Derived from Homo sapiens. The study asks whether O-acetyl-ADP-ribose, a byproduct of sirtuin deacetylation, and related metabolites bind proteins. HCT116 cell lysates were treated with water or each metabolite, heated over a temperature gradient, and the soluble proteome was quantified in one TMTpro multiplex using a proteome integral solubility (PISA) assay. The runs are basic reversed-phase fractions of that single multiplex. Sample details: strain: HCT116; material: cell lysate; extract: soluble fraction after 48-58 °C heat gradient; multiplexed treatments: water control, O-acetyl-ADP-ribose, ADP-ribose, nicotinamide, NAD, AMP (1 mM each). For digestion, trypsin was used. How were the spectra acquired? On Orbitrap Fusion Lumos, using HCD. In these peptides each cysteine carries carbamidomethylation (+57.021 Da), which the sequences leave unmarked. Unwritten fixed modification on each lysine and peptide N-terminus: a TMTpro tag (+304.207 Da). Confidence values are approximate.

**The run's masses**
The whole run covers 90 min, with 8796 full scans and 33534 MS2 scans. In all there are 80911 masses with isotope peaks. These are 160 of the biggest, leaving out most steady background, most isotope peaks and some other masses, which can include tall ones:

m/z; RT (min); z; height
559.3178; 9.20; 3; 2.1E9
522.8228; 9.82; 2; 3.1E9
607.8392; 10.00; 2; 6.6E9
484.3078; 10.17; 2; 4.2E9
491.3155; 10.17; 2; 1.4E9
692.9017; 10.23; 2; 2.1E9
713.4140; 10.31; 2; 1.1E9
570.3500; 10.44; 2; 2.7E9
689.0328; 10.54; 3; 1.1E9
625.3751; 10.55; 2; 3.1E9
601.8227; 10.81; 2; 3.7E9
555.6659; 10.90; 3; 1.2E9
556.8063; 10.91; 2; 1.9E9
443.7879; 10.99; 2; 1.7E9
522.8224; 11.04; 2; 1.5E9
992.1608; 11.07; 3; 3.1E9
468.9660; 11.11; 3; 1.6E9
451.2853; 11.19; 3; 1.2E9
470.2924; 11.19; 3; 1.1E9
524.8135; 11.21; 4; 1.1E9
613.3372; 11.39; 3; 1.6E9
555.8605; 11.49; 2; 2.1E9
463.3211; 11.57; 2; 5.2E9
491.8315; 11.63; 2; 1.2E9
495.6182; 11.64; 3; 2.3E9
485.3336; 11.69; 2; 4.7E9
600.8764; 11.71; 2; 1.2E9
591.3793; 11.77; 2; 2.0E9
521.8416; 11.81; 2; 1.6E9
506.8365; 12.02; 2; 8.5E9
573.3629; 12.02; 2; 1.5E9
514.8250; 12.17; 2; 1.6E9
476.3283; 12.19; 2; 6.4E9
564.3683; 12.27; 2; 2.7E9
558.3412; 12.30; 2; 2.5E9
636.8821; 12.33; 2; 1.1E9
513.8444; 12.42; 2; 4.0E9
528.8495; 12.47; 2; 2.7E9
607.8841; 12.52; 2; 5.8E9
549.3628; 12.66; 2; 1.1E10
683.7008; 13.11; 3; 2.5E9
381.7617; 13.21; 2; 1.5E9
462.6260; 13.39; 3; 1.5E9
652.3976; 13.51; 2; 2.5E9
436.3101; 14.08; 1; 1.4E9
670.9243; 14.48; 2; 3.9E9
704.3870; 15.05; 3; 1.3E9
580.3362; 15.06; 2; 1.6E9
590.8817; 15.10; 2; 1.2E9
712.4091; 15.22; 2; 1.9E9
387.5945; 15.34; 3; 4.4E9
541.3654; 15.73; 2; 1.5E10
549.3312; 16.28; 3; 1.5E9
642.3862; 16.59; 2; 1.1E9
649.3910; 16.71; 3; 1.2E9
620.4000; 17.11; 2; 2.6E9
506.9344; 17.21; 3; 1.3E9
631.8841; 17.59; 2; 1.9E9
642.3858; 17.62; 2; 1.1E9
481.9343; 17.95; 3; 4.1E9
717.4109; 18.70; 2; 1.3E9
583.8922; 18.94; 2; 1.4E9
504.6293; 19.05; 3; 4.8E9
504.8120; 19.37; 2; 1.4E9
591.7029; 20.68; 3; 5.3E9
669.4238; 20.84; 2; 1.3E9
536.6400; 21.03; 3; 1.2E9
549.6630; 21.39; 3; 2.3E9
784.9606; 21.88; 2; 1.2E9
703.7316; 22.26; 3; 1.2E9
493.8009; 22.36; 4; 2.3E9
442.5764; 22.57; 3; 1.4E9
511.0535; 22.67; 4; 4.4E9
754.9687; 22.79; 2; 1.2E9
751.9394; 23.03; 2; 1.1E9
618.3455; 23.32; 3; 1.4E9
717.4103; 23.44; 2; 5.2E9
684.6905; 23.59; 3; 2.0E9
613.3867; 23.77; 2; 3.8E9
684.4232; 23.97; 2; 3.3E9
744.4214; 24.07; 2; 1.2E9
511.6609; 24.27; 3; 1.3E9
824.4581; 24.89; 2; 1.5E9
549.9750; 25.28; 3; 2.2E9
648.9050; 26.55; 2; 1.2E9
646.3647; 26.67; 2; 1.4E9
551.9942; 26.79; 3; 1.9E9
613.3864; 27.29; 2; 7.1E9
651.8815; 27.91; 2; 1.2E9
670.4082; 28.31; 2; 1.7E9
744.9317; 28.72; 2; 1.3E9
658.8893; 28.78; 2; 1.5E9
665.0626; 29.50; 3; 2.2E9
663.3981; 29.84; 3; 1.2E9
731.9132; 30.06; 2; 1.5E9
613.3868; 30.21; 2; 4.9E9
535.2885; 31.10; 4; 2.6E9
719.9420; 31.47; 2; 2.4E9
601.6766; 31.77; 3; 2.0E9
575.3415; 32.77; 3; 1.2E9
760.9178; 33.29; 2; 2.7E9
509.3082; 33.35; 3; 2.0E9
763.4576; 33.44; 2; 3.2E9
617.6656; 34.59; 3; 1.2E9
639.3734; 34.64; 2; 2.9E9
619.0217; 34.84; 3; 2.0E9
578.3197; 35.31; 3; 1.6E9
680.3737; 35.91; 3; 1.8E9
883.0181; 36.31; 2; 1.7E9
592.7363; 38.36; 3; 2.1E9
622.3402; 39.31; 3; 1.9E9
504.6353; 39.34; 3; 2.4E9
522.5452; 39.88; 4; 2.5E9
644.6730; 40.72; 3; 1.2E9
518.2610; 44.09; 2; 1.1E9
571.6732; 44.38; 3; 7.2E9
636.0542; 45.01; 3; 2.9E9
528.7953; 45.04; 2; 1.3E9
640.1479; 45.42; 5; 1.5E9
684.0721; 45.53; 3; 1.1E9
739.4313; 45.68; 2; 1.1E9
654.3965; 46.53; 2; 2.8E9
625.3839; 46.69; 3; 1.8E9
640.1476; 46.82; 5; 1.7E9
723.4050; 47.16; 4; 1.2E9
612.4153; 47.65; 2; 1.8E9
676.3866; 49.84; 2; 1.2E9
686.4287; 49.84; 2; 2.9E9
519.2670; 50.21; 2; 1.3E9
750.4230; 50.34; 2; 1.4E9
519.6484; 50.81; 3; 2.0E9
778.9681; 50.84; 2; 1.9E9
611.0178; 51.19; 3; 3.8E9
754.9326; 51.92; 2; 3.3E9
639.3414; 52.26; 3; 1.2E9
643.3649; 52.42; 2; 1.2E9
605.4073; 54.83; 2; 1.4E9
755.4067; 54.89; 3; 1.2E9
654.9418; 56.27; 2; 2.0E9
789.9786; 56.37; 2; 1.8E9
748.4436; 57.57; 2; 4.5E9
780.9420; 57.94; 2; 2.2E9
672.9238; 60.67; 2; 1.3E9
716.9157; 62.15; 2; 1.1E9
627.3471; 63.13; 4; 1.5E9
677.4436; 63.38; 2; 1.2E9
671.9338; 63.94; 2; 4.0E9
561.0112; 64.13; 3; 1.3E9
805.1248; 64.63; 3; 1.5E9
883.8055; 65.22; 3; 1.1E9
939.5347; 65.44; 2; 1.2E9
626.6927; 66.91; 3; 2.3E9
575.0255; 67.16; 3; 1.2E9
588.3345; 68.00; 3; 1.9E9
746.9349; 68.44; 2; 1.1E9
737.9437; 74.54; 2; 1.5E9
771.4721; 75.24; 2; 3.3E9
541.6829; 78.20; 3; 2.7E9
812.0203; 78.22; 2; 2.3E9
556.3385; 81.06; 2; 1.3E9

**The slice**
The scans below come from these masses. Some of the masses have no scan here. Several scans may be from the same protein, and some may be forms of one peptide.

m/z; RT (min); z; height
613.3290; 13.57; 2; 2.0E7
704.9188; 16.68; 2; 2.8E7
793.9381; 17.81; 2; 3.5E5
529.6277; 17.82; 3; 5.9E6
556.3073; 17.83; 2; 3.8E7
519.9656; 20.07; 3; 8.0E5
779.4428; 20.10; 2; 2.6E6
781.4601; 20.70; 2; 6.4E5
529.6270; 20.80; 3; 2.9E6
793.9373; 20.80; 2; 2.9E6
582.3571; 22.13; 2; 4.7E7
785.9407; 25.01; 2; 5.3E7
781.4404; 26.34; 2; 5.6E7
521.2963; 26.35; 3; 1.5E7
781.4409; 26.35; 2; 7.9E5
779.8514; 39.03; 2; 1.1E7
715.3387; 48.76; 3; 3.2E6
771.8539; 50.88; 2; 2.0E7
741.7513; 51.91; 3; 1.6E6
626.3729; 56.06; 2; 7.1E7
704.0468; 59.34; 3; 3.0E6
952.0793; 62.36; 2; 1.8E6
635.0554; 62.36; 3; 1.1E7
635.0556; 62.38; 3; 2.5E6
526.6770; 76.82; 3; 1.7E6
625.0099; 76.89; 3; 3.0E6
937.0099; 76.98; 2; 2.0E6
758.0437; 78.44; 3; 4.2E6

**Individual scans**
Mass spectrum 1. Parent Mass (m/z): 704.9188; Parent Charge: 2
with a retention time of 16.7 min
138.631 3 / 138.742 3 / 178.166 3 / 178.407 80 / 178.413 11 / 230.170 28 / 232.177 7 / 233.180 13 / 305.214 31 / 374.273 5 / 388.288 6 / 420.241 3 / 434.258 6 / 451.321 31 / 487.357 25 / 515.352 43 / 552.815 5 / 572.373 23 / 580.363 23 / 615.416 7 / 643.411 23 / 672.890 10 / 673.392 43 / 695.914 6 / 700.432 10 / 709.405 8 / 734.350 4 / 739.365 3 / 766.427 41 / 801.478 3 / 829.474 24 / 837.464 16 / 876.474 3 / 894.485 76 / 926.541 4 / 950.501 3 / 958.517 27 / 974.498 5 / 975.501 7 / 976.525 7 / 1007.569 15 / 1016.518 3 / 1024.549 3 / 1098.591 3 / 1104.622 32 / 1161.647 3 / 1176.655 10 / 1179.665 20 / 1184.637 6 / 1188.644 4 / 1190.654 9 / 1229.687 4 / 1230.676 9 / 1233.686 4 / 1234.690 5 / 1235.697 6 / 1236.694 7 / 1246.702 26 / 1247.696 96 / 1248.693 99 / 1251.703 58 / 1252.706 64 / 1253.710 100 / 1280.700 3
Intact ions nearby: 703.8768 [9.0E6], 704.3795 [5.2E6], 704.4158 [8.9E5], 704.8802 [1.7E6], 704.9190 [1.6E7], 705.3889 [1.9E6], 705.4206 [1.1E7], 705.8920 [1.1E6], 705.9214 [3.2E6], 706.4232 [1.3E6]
Candidate sequences:
1. PIGAGEEK (confidence 0.99)
Ion assignments: 305.214 (cleaved tag); 374.273 (a1); 451.321 (y1); 487.357 (a2); 515.352 (b2); 572.373 (b3); 580.363 (y2); 615.416 (a4); 643.411 (b4); 695.914 (p-18^2+); 700.432 (b5); 709.405 (y3); 766.427 (y4); 801.478 (a6); 829.474 (b6); 837.464 (y5); 876.474 (y6-18); 894.485 (y6); 958.517 (b7); 1007.569 (y7)

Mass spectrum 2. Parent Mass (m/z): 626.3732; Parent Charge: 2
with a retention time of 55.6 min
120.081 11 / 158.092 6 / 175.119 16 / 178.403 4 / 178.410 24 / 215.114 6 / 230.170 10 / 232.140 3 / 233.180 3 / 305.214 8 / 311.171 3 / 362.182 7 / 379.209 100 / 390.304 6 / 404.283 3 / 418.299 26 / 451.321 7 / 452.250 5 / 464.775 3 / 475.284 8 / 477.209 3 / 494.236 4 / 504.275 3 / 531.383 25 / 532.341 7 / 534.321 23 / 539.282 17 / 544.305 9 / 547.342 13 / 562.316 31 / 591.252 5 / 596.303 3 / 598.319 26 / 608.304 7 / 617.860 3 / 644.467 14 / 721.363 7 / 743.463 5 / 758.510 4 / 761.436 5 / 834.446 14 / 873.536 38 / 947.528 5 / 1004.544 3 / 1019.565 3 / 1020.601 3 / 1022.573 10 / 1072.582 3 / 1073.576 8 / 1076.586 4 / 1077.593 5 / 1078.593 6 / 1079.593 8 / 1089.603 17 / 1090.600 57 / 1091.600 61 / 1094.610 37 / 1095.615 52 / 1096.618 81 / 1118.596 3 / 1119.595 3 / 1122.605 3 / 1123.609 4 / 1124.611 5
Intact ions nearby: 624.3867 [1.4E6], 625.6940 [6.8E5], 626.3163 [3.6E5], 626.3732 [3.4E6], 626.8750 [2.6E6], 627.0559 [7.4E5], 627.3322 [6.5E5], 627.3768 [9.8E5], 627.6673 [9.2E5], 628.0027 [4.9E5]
Candidate sequences:
1. LLINDFGR (confidence 0.99)
Ion assignments: 120.081 (imm(F)); 158.092 (y1-17); 175.119 (y1); 215.114 (y2-17); 232.140 (y2); 305.214 (cleaved tag); 362.182 (y3-17); 379.209 (y3); 390.304 (a1); 418.299 (b1); 477.209 (y4-17); 494.236 (y4); 531.383 (b2); 591.252 (y5-17); 617.860 (p-17^2+); 644.467 (b3); 721.363 (y6); 758.510 (b4); 834.446 (y7); 873.536 (b5); 1020.601 (b6)

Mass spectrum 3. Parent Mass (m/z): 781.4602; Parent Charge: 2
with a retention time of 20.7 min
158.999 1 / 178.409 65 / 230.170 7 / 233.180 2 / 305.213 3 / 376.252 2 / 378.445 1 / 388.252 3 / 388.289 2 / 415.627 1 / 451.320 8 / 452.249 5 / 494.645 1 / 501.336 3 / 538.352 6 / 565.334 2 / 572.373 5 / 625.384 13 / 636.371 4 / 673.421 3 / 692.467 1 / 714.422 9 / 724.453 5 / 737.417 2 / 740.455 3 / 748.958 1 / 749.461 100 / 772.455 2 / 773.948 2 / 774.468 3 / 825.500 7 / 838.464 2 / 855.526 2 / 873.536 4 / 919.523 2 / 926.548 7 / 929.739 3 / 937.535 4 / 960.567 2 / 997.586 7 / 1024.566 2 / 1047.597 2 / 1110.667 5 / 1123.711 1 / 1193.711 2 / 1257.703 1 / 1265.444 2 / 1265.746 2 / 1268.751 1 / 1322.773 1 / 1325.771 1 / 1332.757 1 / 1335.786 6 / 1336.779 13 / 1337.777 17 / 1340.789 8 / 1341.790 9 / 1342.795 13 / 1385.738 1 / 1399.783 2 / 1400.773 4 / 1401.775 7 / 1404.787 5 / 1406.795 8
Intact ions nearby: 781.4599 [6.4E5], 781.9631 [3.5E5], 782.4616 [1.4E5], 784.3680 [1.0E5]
Candidate sequences:
1. M[+15.9949]LATTVSSK (confidence 0.99)
Ion assignments: 305.213 (cleaved tag); 451.320 (y1); 452.249 (b1); 501.336 (b2-64); 538.352 (y2); 565.334 (b2); 572.373 (b3-64); 625.384 (y3); 636.371 (b3); 673.421 (b4-64); 724.453 (y4); 737.417 (b4); 749.461 (p-64^2+); 772.455 (p-18^2+); 774.468 (b5-64); 825.500 (y5); 838.464 (b5); 873.536 (b6-64); 919.523 (b6-18); 926.548 (y6); 937.535 (b6); 960.567 (b7-64); 997.586 (y7); 1024.566 (b7); 1047.597 (b8-64); 1110.667 (y8)

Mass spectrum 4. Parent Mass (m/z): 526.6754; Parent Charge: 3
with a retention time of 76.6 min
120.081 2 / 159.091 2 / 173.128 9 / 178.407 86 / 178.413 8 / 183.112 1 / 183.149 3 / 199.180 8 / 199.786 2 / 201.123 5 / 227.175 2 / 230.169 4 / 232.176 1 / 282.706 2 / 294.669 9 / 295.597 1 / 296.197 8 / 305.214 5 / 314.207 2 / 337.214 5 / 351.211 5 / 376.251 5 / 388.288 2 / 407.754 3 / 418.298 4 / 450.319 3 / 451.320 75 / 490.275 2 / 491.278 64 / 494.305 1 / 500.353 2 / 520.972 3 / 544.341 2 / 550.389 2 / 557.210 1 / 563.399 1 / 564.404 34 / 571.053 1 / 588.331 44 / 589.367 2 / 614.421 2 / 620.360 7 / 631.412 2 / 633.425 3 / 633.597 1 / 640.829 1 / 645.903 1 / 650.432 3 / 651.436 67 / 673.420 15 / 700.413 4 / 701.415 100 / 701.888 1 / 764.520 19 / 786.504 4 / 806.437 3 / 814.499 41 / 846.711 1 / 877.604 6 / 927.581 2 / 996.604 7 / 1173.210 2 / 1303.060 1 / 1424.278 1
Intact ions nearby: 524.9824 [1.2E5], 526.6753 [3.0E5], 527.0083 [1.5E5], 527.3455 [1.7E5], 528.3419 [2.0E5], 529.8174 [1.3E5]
Candidate sequences:
1. ADPILISLK (confidence 0.99)
Ion assignments: 173.128 (int. IS-28); 183.112 (int. IS-18); 199.180 (int. IL-28); 201.123 (int. IS); 227.175 (int. IL); 282.706 (y2^2+); 296.197 (int. LIS-18); 305.214 (cleaved tag); 314.207 (int. LIS); 376.251 (b1); 451.320 (y1); 491.278 (b2); 564.404 (y2); 588.331 (b3); 633.425 (y3-18); 651.436 (y3); 673.420 (a4); 701.415 (b4); 764.520 (y4); 786.504 (a5); 814.499 (b5); 877.604 (y5); 927.581 (b6); 996.604 (b7-18)

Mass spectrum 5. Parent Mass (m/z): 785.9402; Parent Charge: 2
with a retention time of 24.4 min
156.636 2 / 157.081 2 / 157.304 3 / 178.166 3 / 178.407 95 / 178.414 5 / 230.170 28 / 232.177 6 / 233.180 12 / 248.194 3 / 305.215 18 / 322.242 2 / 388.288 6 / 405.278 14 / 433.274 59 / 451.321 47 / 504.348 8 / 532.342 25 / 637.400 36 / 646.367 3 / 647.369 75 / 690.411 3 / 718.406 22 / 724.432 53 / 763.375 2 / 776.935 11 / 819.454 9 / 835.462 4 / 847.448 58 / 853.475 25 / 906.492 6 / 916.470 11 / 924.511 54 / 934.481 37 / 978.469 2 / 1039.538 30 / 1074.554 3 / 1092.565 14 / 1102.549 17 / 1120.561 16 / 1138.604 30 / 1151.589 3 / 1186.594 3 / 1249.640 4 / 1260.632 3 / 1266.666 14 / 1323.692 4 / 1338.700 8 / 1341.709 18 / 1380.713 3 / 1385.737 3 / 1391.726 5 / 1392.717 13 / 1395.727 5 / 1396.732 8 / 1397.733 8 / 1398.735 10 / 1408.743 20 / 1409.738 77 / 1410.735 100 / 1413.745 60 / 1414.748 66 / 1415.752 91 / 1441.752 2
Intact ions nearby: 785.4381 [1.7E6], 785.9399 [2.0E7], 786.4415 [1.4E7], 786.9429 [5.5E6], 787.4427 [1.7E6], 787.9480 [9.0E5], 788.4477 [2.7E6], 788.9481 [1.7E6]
Candidate sequences:
1. QVDAESWK (confidence 0.99)
Ion assignments: 305.215 (cleaved tag); 405.278 (a1); 433.274 (b1); 451.321 (y1); 504.348 (a2); 532.342 (b2); 637.400 (y2); 647.369 (b3); 690.411 (a4); 718.406 (b4); 724.432 (y3); 776.935 (p-18^2+); 819.454 (a5); 835.462 (y4-18); 847.448 (b5); 853.475 (y4); 906.492 (a6); 916.470 (b6-18); 924.511 (y5); 934.481 (b6); 1039.538 (y6); 1092.565 (a7); 1102.549 (b7-18); 1120.561 (b7); 1138.604 (y7)

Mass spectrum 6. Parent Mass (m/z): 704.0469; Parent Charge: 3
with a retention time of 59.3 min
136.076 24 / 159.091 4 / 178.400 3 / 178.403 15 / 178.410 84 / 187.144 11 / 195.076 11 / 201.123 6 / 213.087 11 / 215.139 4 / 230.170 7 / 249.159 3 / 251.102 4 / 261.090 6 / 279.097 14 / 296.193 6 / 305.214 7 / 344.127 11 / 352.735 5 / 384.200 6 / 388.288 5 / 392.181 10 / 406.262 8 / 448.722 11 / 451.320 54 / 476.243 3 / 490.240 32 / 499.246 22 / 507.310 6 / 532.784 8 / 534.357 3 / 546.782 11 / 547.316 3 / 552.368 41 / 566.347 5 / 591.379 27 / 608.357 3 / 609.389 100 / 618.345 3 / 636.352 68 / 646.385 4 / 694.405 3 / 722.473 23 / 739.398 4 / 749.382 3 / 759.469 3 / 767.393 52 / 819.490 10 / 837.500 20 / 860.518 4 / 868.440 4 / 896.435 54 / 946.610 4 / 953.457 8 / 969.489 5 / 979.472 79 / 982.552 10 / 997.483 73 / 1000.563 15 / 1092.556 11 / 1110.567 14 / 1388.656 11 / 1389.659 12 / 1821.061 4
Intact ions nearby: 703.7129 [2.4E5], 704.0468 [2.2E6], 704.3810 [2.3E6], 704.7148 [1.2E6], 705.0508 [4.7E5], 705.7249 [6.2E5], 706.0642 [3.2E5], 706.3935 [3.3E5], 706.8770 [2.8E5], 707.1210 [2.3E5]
Candidate sequences:
1. TTEMETIYDLGTK (confidence 0.99)
Ion assignments: 136.076 (imm(Y)); 187.144 (int. TI-28); 215.139 (int. TI); 251.102 (int. YD-28); 261.090 (int. EM); 279.097 (int. YD); 296.193 (y3-18^2+); 305.214 (cleaved tag); 352.735 (y4-18^2+); 392.181 (int. IYD); 406.262 (b1); 451.320 (y1); 507.310 (b2); 534.357 (y2-18); 552.368 (y2); 591.379 (y3-18); 608.357 (a3); 609.389 (y3); 618.345 (b3-18); 636.352 (b3); 722.473 (y4); 739.398 (a4); 749.382 (b4-18); 767.393 (b4); 819.490 (y5-18); 837.500 (y5); 868.440 (a5); 896.435 (b5); 969.489 (a6); 979.472 (b6-18); 982.552 (y6-18); 997.483 (b6); 1000.563 (y6); 1092.556 (b7-18); 1110.567 (b7); 1388.656 (b9); 1389.659 (b9 M+1)

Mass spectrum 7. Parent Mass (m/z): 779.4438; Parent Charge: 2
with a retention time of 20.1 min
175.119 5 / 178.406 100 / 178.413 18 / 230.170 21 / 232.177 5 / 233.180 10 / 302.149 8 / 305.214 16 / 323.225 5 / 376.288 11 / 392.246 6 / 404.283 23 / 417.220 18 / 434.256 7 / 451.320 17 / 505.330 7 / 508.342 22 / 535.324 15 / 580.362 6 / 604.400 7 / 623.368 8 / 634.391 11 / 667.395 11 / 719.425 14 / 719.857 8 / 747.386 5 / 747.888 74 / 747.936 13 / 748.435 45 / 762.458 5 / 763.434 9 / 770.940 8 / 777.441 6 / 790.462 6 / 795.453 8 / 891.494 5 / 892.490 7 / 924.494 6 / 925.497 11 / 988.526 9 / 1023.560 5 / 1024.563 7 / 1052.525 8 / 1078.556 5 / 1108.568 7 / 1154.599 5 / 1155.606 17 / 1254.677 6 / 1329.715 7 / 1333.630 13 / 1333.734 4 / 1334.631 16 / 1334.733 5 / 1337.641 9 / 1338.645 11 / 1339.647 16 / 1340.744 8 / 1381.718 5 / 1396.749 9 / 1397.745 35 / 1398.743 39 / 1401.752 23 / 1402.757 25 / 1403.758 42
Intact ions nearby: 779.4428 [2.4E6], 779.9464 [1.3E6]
Candidate sequences:
1. VMVEQSEK (confidence 0.99)
Ion assignments: 305.214 (cleaved tag); 376.288 (a1); 404.283 (b1); 451.320 (y1); 535.324 (b2); 580.362 (y2); 634.391 (b3); 667.395 (y3); 763.434 (b4); 777.441 (y4-18); 795.453 (y4); 891.494 (b5); 924.494 (y5); 1023.560 (y6); 1154.599 (y7)

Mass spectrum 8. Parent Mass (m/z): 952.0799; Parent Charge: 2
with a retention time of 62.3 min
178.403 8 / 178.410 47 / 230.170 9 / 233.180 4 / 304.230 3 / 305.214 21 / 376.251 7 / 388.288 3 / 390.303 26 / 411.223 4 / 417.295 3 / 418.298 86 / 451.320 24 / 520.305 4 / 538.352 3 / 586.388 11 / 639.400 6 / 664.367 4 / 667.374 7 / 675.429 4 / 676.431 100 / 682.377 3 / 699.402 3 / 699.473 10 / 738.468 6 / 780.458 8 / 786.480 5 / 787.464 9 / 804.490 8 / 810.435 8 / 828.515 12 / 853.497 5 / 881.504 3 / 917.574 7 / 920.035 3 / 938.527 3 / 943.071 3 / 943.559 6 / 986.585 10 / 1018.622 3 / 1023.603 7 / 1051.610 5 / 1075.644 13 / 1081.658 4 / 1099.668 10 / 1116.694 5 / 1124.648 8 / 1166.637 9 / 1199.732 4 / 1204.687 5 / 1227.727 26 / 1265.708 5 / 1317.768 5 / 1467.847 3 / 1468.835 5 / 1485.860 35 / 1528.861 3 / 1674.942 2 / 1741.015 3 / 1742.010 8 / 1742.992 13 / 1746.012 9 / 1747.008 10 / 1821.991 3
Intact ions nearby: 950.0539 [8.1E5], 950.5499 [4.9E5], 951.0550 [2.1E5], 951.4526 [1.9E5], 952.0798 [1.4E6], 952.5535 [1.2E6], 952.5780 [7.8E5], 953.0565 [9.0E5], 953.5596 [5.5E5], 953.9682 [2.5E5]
Candidate sequences:
1. LPALEGTLQPQK (confidence 0.99)
Ion assignments: 305.214 (cleaved tag); 390.303 (a1); 411.223 (int. PALE); 418.298 (b1); 451.320 (y1); 586.388 (b3); 676.431 (y3); 699.473 (b4); 786.480 (y4-18); 787.464 (y4-17); 804.490 (y4); 828.515 (b5); 917.574 (y5); 943.071 (p-18^2+); 943.559 (p-17^2+); 986.585 (b7); 1018.622 (y6); 1075.644 (y7); 1081.658 (b8-18); 1099.668 (b8); 1199.732 (a9); 1204.687 (y8); 1227.727 (b9); 1317.768 (y9); 1467.847 (y11-18); 1468.835 (y11-17); 1485.860 (y11)
Likely co-fragmented peptide: AGSFITGIDVTSK/2 at m/z 952.55, with 520.305 (b3); 538.352 (y2); 639.400 (y3); 667.374 (b4); 738.468 (y4); 780.458 (b5); 853.497 (y5); 881.504 (b6); 938.527 (b7); 1023.603 (y7); 1051.610 (b8); 1124.648 (y8); 1166.637 (b9); 1265.708 (b10); 1528.861 (y12)

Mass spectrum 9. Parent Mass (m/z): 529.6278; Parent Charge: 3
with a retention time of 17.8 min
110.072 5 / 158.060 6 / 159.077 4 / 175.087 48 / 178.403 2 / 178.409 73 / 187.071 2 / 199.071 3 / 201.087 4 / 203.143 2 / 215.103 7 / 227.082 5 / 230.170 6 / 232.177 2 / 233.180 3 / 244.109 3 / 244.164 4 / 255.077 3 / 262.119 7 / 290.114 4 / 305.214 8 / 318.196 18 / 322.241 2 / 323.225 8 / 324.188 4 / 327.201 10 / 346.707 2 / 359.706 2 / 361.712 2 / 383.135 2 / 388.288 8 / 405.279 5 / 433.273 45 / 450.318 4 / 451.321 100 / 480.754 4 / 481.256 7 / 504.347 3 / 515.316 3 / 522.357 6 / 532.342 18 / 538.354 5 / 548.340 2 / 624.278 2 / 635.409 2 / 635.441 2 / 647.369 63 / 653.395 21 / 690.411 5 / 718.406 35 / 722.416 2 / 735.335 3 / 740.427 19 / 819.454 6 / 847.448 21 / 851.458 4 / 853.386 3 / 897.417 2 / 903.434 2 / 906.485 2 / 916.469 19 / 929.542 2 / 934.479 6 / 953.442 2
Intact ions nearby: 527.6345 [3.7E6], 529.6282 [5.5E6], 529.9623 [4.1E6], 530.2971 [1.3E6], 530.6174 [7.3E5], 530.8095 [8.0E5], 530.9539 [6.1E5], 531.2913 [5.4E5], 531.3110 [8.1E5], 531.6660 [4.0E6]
Relative to scan 5, this peptide measures about 16.00 Da heavier. The peaks in common include scan 5's b1, b2, b3, b4, b5, b6 and y1. Moved by the same mass: that scan's y2 to 653.395, y3 to 740.427.
Candidate sequences:
1. QVDAESW[+15.9949]K (confidence 0.90)
Ion assignments: 159.077 (int. DA-28); 187.071 (int. DA); 201.087 (int. AE); 215.103 (int. VD); 262.119 (int. SW[+15.9949]-28); 290.114 (int. SW[+15.9949]); 305.214 (cleaved tag); 327.201 (y2^2+); 361.712 (y3-18^2+); 405.279 (a1); 433.273 (b1); 451.321 (y1); 504.347 (a2); 515.316 (b2-17); 532.342 (b2); 647.369 (b3); 653.395 (y2); 690.411 (a4); 718.406 (b4); 722.416 (y3-18); 740.427 (y3); 819.454 (a5); 847.448 (b5); 851.458 (y4-18); 906.485 (a6); 916.469 (b6-18); 934.479 (b6)

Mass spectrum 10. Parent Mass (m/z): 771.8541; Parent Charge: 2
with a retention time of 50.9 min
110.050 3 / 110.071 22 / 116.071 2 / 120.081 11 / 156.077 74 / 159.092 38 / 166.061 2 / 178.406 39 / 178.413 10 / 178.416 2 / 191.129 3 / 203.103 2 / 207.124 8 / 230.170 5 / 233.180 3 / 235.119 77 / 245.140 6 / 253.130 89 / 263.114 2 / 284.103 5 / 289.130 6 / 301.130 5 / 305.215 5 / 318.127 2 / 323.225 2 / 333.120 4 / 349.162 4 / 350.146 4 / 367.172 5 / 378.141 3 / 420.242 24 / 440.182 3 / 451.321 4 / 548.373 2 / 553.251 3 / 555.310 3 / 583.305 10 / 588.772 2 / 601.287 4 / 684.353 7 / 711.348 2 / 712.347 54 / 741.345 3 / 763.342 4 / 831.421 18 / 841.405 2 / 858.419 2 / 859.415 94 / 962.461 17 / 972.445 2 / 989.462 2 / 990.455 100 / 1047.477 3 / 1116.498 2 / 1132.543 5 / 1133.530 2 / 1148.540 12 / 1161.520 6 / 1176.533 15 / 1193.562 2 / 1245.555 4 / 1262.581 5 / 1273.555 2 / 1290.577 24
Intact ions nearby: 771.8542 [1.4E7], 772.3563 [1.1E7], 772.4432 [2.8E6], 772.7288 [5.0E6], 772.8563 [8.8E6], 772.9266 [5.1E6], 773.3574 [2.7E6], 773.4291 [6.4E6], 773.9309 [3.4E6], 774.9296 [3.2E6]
Candidate sequences:
1. DYEFMWNPH (confidence 0.99)
Ion assignments: 110.071 (imm(H)); 120.081 (imm(F)); 156.077 (y1); 159.092 (imm(W)); 235.119 (y2-18); 253.130 (y2); 301.130 (int. WN); 305.215 (cleaved tag); 318.127 (int. MW); 349.162 (y3-18); 350.146 (y3-17); 367.172 (y3); 420.242 (b1); 440.182 (int. YEF); 553.251 (y4); 555.310 (a2); 583.305 (b2); 684.353 (a3); 712.347 (b3); 763.342 (p-17^2+); 831.421 (a4); 841.405 (b4-18); 859.415 (b4); 962.461 (a5); 972.445 (b5-18); 990.455 (b5); 1148.540 (a6); 1176.533 (b6); 1262.581 (a7); 1273.555 (b7-17); 1290.577 (b7)

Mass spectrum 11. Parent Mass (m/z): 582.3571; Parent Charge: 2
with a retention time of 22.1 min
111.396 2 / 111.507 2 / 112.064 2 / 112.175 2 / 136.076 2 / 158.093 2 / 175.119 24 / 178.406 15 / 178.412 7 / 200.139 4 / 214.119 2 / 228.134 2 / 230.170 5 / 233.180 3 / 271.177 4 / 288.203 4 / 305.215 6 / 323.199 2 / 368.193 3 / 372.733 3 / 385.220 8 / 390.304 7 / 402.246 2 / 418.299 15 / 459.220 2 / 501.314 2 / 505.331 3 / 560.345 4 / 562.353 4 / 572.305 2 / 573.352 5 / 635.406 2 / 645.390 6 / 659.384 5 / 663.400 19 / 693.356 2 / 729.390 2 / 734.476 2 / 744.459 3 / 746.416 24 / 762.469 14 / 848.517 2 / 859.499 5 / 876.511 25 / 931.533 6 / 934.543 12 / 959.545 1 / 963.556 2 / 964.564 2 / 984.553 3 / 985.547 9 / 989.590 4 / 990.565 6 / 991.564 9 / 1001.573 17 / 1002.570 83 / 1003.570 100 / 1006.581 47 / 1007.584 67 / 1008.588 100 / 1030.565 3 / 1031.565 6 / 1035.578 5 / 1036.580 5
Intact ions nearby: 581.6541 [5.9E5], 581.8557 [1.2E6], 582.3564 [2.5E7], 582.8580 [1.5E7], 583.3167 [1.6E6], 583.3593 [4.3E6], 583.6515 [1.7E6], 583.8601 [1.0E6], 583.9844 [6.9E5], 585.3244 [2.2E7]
Candidate sequences:
1. ISGTVNIR (confidence 0.99)
Ion assignments: 158.093 (y1-17); 175.119 (y1); 271.177 (y2-17); 288.203 (y2); 305.215 (cleaved tag); 385.220 (y3-17); 390.304 (a1); 402.246 (y3); 418.299 (b1); 501.314 (y4); 505.331 (b2); 562.353 (b3); 573.352 (p-18^2+); 635.406 (a4); 645.390 (b4-18); 659.384 (y6); 663.400 (b4); 729.390 (y7-17); 734.476 (a5); 744.459 (b5-18); 746.416 (y7); 762.469 (b5); 848.517 (a6); 876.511 (b6); 989.590 (b7)

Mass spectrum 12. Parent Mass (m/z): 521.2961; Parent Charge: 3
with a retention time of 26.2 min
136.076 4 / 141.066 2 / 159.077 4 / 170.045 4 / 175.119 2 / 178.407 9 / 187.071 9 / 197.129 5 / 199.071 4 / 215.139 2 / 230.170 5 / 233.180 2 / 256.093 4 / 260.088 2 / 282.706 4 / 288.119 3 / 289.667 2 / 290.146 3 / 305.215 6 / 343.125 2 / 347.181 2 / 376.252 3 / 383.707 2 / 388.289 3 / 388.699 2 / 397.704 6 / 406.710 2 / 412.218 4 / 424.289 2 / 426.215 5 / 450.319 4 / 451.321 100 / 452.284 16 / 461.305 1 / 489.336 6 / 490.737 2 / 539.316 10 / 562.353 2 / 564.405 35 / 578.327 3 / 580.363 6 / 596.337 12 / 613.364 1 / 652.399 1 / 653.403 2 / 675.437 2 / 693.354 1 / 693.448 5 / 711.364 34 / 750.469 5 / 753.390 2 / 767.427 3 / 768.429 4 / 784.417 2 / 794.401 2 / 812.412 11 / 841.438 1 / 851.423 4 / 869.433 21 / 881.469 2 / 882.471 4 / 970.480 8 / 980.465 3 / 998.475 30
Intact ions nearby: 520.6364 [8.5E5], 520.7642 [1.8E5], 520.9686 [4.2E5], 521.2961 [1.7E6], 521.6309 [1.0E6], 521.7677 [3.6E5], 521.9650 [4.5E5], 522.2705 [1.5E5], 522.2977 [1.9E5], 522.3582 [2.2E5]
Candidate sequences:
1. FSGDTGEIK (confidence 0.99)
Ion assignments: 141.066 (int. TG-18); 159.077 (int. TG); 187.071 (int. GE); 260.088 (int. SGD); 282.706 (y2^2+); 288.119 (int. TGE); 305.215 (cleaved tag); 424.289 (a1); 451.321 (y1); 452.284 (b1); 539.316 (b2); 564.405 (y2); 578.327 (b3-18); 596.337 (b3); 675.437 (y3-18); 693.354 (b4-18); 693.448 (y3); 711.364 (b4); 750.469 (y4); 784.417 (a5); 794.401 (b5-18); 812.412 (b5); 841.438 (a6); 851.423 (b6-18); 869.433 (b6); 970.480 (a7); 980.465 (b7-18); 998.475 (b7)

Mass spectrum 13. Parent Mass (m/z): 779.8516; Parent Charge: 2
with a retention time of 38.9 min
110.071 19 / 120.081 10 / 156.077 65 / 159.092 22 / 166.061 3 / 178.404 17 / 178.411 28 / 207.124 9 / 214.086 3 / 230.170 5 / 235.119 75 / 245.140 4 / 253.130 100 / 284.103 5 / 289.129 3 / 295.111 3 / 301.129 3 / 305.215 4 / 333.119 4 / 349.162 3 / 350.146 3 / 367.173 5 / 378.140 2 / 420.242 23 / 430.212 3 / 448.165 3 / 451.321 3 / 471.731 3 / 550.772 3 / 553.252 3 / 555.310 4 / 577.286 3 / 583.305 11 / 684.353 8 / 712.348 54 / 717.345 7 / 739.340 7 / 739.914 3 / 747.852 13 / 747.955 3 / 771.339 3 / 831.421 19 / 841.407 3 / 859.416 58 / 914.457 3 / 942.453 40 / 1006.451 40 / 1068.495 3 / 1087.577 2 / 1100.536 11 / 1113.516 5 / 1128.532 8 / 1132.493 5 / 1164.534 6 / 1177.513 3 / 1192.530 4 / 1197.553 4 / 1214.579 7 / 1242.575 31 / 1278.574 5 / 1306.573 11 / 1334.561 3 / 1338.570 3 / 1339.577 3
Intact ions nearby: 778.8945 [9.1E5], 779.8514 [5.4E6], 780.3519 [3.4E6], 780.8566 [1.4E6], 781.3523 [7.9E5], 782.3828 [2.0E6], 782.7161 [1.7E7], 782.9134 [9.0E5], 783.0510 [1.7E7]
Against scan 10, this peptide measures about 15.99 Da heavier. The peaks in common include scan 10's b1, b2, b3, b4, y1, y2, y3 and y4. Moved by the same mass: that scan's b5 to 1006.451, b6 to 1192.530, b7 to 1306.573.
Candidate sequences:
1. DYEFM[+15.9949]WNPH (confidence 0.99)
Ion assignments: 110.071 (imm(H)); 120.081 (imm(F)); 156.077 (y1); 159.092 (imm(W)); 235.119 (y2-18); 253.130 (y2); 295.111 (int. FM[+15.9949]); 301.129 (int. WN); 305.215 (cleaved tag); 349.162 (y3-18); 350.146 (y3-17); 367.173 (y3); 420.242 (b1); 448.165 (int. M[+15.9949]WN); 553.252 (y4); 555.310 (a2); 583.305 (b2); 684.353 (a3); 712.348 (b3); 747.852 (p-64^2+); 771.339 (p-17^2+); 831.421 (a4); 841.407 (b4-18); 859.416 (b4); 942.453 (b5-64); 1006.451 (b5); 1128.532 (b6-64); 1164.534 (a6); 1192.530 (b6); 1242.575 (b7-64); 1278.574 (a7); 1306.573 (b7)

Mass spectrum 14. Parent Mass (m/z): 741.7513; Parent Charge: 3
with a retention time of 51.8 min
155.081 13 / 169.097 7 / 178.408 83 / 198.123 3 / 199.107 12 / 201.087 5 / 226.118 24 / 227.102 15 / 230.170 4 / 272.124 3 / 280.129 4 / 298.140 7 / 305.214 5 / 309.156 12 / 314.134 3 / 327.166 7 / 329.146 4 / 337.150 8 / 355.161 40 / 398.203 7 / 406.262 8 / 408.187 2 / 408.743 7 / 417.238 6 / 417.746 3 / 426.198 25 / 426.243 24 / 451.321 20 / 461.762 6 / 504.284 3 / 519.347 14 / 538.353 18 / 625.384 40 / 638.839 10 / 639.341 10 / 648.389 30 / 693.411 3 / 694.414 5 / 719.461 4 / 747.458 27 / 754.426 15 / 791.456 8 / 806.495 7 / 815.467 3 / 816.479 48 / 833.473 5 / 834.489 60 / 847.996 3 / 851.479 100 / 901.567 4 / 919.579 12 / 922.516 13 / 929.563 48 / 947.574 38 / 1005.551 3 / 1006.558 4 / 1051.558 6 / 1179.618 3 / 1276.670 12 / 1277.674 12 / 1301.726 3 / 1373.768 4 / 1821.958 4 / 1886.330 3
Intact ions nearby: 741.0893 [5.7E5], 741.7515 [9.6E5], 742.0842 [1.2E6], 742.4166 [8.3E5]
Candidate sequences:
1. TIEVSIPGAEAPESSK (confidence 0.99)
Ion assignments: 155.081 (int. PG); 169.097 (int. AP); 199.107 (int. PE-28); 201.087 (int. AE); 226.118 (int. PGA); 227.102 (int. PE); 272.124 (int. AEA); 280.129 (int. EAP-18); 298.140 (int. EAP); 305.214 (cleaved tag); 314.134 (int. PES); 329.146 (int. GAEA); 355.161 (int. PGAE); 406.262 (b1); 417.238 (y5-18^2+); 426.198 (int. PGAEA); 426.243 (y5^2+); 451.321 (y1); 461.762 (y6^2+); 519.347 (b2); 538.353 (y2); 625.384 (y3); 638.839 (y10^2+); 639.341 (y10^2+ M+1); 648.389 (b3); 719.461 (a4); 747.458 (b4); 754.426 (y4); 806.495 (a5); 816.479 (b5-18); 833.473 (y5-18); 834.489 (b5); 851.479 (y5); 919.579 (a6); 922.516 (y6); 929.563 (b6-18); 947.574 (b6); 1051.558 (y7); 1179.618 (y9); 1276.670 (y10); 1277.674 (y10 M+1); 1301.726 (b10)

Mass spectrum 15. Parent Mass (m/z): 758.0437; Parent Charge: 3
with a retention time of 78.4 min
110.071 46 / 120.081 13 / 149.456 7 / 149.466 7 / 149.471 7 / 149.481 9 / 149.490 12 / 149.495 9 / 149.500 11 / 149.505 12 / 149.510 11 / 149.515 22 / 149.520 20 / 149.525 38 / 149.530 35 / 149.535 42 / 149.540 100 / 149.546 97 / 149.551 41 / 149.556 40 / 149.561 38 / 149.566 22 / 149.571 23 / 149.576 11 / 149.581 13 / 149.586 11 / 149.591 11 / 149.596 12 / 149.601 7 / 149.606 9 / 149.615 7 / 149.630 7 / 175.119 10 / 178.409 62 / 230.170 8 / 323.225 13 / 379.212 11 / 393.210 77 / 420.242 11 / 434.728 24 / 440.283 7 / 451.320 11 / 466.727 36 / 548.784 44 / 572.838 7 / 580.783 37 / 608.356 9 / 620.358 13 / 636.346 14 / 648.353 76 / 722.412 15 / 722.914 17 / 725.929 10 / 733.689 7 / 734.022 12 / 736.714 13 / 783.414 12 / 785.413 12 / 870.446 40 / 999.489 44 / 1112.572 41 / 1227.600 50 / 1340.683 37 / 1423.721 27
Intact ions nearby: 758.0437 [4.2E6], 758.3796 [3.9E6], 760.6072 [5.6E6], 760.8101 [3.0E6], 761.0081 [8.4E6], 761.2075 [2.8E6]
Candidate sequences:
1. DEVHM[+15.9949]LDIESFSFLNR (confidence 0.99)
Ion assignments: 110.071 (imm(H)); 120.081 (imm(F)); 175.119 (y1); 393.210 (b4^2+); 420.242 (b1); 466.727 (b5^2+); 580.783 (b7^2+); 620.358 (a3); 636.346 (y5); 648.353 (b3); 736.714 (p-64^3+); 783.414 (y6); 785.413 (b4); 870.446 (y7); 999.489 (y8); 1112.572 (y9); 1227.600 (y10); 1340.683 (y11); 1423.721 (y12-64)

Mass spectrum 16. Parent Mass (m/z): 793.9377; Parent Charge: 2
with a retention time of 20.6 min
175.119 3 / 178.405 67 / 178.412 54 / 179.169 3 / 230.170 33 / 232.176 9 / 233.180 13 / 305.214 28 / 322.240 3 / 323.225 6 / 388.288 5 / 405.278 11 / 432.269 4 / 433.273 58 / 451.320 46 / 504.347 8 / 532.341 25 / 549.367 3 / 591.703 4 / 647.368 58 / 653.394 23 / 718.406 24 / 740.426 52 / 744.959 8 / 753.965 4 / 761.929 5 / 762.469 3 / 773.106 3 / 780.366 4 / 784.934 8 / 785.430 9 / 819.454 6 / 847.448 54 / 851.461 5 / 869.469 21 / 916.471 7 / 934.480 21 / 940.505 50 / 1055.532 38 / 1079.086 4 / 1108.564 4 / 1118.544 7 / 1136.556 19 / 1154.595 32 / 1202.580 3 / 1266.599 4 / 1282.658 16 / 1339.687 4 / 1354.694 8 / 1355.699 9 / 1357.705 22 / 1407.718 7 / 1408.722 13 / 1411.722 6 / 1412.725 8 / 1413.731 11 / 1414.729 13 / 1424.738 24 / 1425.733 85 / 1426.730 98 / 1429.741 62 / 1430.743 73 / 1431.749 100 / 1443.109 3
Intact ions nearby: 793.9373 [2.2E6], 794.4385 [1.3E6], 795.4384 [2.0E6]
The same neutral mass as scan 9, at another charge, but 3 min later. The peaks in common include that scan's b2, b3, b4, b5, b6, y1, y2 and y3.
Candidate sequences:
1. QVDAESW[+15.9949]K (confidence 0.90)
Ion assignments: 305.214 (cleaved tag); 405.278 (a1); 433.273 (b1); 451.320 (y1); 504.347 (a2); 532.341 (b2); 647.368 (b3); 653.394 (y2); 718.406 (b4); 740.426 (y3); 784.934 (p-18^2+); 785.430 (p-17^2+); 819.454 (a5); 847.448 (b5); 851.461 (y4-18); 869.469 (y4); 916.471 (b6-18); 934.480 (b6); 940.505 (y5); 1055.532 (y6); 1108.564 (a7); 1118.544 (b7-18); 1136.556 (b7); 1154.595 (y7)

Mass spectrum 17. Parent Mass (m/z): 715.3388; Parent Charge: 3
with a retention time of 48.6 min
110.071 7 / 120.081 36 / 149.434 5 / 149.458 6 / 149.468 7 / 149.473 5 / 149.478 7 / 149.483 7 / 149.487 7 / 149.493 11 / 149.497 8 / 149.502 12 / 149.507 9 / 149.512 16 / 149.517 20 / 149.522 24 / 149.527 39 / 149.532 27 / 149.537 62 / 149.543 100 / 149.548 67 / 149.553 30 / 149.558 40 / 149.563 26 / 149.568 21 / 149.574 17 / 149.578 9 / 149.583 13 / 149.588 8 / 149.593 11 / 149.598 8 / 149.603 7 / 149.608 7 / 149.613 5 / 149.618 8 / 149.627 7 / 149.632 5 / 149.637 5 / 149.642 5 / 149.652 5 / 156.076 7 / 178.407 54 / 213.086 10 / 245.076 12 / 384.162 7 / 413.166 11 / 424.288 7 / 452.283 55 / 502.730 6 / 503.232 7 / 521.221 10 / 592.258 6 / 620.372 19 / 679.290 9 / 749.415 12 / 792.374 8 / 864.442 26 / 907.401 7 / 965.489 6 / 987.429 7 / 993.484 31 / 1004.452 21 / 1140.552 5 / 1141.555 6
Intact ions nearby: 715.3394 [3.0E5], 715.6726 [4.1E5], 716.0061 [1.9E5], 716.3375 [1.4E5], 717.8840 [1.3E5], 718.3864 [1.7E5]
Candidate sequences:
1. FPAEDEFPDLSAHNNH (confidence 0.99)
Ion assignments: 110.071 (imm(H)); 120.081 (imm(F)); 156.076 (y1); 384.162 (y3); 413.166 (int. PAED); 424.288 (a1); 452.283 (b1); 502.730 (y9^2+); 503.232 (y9^2+ M+1); 521.221 (y4); 592.258 (y5); 620.372 (b3); 679.290 (y6); 749.415 (b4); 792.374 (y7); 864.442 (b5); 907.401 (y8); 965.489 (a6); 987.429 (y9-17); 993.484 (b6); 1004.452 (y9); 1140.552 (b7); 1141.555 (b7 M+1)

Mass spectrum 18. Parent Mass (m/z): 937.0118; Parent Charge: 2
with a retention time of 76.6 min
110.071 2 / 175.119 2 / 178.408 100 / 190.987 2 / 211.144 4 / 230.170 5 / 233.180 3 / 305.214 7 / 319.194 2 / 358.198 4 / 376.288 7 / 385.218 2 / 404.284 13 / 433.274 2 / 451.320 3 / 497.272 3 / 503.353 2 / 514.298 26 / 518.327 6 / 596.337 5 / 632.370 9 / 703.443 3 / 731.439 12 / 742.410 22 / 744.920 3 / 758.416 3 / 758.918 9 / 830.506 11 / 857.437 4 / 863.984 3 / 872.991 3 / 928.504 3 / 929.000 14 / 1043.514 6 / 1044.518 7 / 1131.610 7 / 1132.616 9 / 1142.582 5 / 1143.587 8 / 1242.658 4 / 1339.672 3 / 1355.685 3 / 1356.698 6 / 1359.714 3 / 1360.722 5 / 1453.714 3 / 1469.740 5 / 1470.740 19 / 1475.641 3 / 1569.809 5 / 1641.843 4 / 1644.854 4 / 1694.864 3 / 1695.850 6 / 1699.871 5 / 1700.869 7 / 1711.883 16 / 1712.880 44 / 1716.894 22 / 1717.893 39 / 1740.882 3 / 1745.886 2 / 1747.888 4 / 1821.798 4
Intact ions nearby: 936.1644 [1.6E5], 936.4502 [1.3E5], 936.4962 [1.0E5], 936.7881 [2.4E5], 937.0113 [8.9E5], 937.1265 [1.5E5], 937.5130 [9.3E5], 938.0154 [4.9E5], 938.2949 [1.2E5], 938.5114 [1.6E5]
Candidate sequences:
1. VNNVVWDLDRPLE (confidence 0.99)
Ion assignments: 305.214 (cleaved tag); 358.198 (y3); 376.288 (a1); 385.218 (int. LDR); 404.284 (b1); 497.272 (y4-17); 514.298 (y4); 518.327 (b2); 632.370 (b3); 703.443 (a4); 731.439 (b4); 742.410 (y6); 758.416 (b10^2+); 830.506 (b5); 857.437 (y7); 928.504 (p-17^2+); 1043.514 (y8); 1044.518 (y8 M+1); 1131.610 (b7); 1132.616 (b7 M+1); 1142.582 (y9); 1355.685 (y11); 1359.714 (b9); 1469.740 (y12)

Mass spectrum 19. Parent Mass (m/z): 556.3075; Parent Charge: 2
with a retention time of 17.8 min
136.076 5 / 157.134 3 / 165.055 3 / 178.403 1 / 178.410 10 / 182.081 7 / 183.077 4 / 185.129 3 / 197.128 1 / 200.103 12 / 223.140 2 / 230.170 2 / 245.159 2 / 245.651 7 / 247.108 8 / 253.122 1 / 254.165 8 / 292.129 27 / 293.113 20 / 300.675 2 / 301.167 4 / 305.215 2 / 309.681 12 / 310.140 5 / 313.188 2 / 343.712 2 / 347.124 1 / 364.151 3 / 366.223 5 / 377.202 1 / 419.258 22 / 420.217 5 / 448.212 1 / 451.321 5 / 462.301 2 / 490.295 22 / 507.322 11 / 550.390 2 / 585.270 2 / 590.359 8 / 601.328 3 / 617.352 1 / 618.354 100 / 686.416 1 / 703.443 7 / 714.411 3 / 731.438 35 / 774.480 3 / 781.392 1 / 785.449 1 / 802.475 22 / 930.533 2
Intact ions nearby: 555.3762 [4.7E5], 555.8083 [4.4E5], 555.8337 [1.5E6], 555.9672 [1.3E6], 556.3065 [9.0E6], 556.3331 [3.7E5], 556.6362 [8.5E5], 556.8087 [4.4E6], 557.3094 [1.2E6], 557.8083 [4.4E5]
Candidate sequences:
1. NAQLAQY (confidence 0.99)
Ion assignments: 136.076 (imm(Y)); 157.134 (int. LA-28); 182.081 (y1); 185.129 (int. LA); 200.103 (int. AQ); 292.129 (y2-18); 293.113 (y2-17); 305.215 (cleaved tag); 310.140 (y2); 313.188 (int. AQL); 364.151 (y3-17); 419.258 (b1); 462.301 (a2); 490.295 (b2); 590.359 (a3); 601.328 (b3-17); 618.354 (b3); 703.443 (a4); 714.411 (b4-17); 731.438 (b4); 774.480 (a5); 785.449 (b5-17); 802.475 (b5); 930.533 (b6)

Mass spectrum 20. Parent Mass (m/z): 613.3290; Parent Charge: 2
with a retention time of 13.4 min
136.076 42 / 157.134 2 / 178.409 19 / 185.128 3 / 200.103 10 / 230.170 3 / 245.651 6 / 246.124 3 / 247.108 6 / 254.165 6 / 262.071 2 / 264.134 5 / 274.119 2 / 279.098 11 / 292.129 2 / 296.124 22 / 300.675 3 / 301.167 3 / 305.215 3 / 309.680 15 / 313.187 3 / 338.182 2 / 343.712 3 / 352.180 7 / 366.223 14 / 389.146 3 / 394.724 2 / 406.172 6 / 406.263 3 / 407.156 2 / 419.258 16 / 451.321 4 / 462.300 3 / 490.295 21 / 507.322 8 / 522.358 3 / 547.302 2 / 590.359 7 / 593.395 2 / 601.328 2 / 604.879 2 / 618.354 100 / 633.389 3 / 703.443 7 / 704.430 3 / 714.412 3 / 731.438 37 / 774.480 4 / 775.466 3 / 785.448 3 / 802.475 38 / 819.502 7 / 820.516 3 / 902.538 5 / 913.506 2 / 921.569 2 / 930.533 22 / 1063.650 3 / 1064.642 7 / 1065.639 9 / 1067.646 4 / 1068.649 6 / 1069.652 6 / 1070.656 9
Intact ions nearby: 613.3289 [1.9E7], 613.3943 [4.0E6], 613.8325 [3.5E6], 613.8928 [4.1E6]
Against scan 19, the neutral mass is about 114.04 Da heavier. Shared peaks include that scan's b1, b2, b3, b4, b5 and b6. Shifted by that mass: scan 19's y1 to 296.124 (y2 here).
Candidate sequences:
1. NAQLAQYN (confidence 0.99)
Ion assignments: 136.076 (imm(Y)); 157.134 (int. LA-28); 185.128 (int. LA); 200.103 (int. AQ); 264.134 (int. QY-28); 279.098 (y2-17); 292.129 (int. QY); 296.124 (y2); 305.215 (cleaved tag); 313.187 (int. AQL); 406.172 (y3-18); 407.156 (y3-17); 419.258 (b1); 462.300 (a2); 490.295 (b2); 590.359 (a3); 601.328 (b3-17); 618.354 (b3); 703.443 (a4); 714.412 (b4-17); 731.438 (b4); 774.480 (a5); 785.448 (b5-17); 802.475 (b5); 902.538 (a6); 913.506 (b6-17); 930.533 (b6)

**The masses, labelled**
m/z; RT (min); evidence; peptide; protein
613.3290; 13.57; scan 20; NAQLAQYN; TARS1 (or a close relative)
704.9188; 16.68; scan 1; PIGAGEEK; TARS1
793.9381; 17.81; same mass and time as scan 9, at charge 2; QVDAESW[+15.9949]K; TARS1
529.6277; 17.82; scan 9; QVDAESW[+15.9949]K; TARS1
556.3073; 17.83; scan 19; NAQLAQY; TARS1 (or a close relative)
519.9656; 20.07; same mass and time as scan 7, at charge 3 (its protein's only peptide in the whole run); VMVEQSEK; FBH1 (rests on one peptide)
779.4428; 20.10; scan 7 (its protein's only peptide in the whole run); VMVEQSEK; FBH1 (rests on one peptide)
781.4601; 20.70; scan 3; M[+15.9949]LATTVSSK; PGM2L1
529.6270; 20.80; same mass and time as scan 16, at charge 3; QVDAESW[+15.9949]K; TARS1
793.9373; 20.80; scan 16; QVDAESW[+15.9949]K; TARS1
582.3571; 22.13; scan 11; ISGTVNIR; TARS1
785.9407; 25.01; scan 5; QVDAESWK; TARS1
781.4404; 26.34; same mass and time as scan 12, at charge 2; FSGDTGEIK; RUVBL2
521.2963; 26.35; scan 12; FSGDTGEIK; RUVBL2
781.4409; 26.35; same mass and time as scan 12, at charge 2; FSGDTGEIK; RUVBL2
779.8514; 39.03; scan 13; DYEFM[+15.9949]WNPH; CKB
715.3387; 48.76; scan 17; FPAEDEFPDLSAHNNH; CKB
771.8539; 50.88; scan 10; DYEFMWNPH; CKB
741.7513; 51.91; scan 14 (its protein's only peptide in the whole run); TIEVSIPGAEAPESSK; SPICE1 (rests on one peptide)
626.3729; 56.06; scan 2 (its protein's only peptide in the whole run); LLINDFGR; SLBP (rests on one peptide)
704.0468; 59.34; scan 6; TTEMETIYDLGTK; RUVBL2
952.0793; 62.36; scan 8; LPALEGTLQPQK; MICAL3
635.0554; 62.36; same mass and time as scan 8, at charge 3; LPALEGTLQPQK; MICAL3
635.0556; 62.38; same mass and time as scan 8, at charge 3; LPALEGTLQPQK; MICAL3
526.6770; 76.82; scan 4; ADPILISLK; CORO1C
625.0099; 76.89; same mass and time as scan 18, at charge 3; VNNVVWDLDRPLE; TARS1
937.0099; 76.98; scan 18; VNNVVWDLDRPLE; TARS1
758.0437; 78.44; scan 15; DEVHM[+15.9949]LDIESFSFLNR; RUVBL2

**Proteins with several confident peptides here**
- Scans 1, 5, 9, 11, 16, 18, 19 and 20: 6 peptides of Threonine--tRNA ligase 1, cytoplasmic (TARS1, P26639). These scans cover residues 19-26, 92-99, 122-134, 664-671 and 682-689 of its 723 residues. 2 of the peptides could also come from a close relative.
- Scans 6, 12 and 15: 3 peptides of RuvB-like 2 (RUVBL2, Q9Y230). These scans cover residues 165-177, 261-269 and 299-314 of its 463 residues.
- Scans 10, 13 and 17: 2 peptides of Creatine kinase B-type (CKB, P12277). These scans cover residues 14-29 and 268-276 of its 381 residues.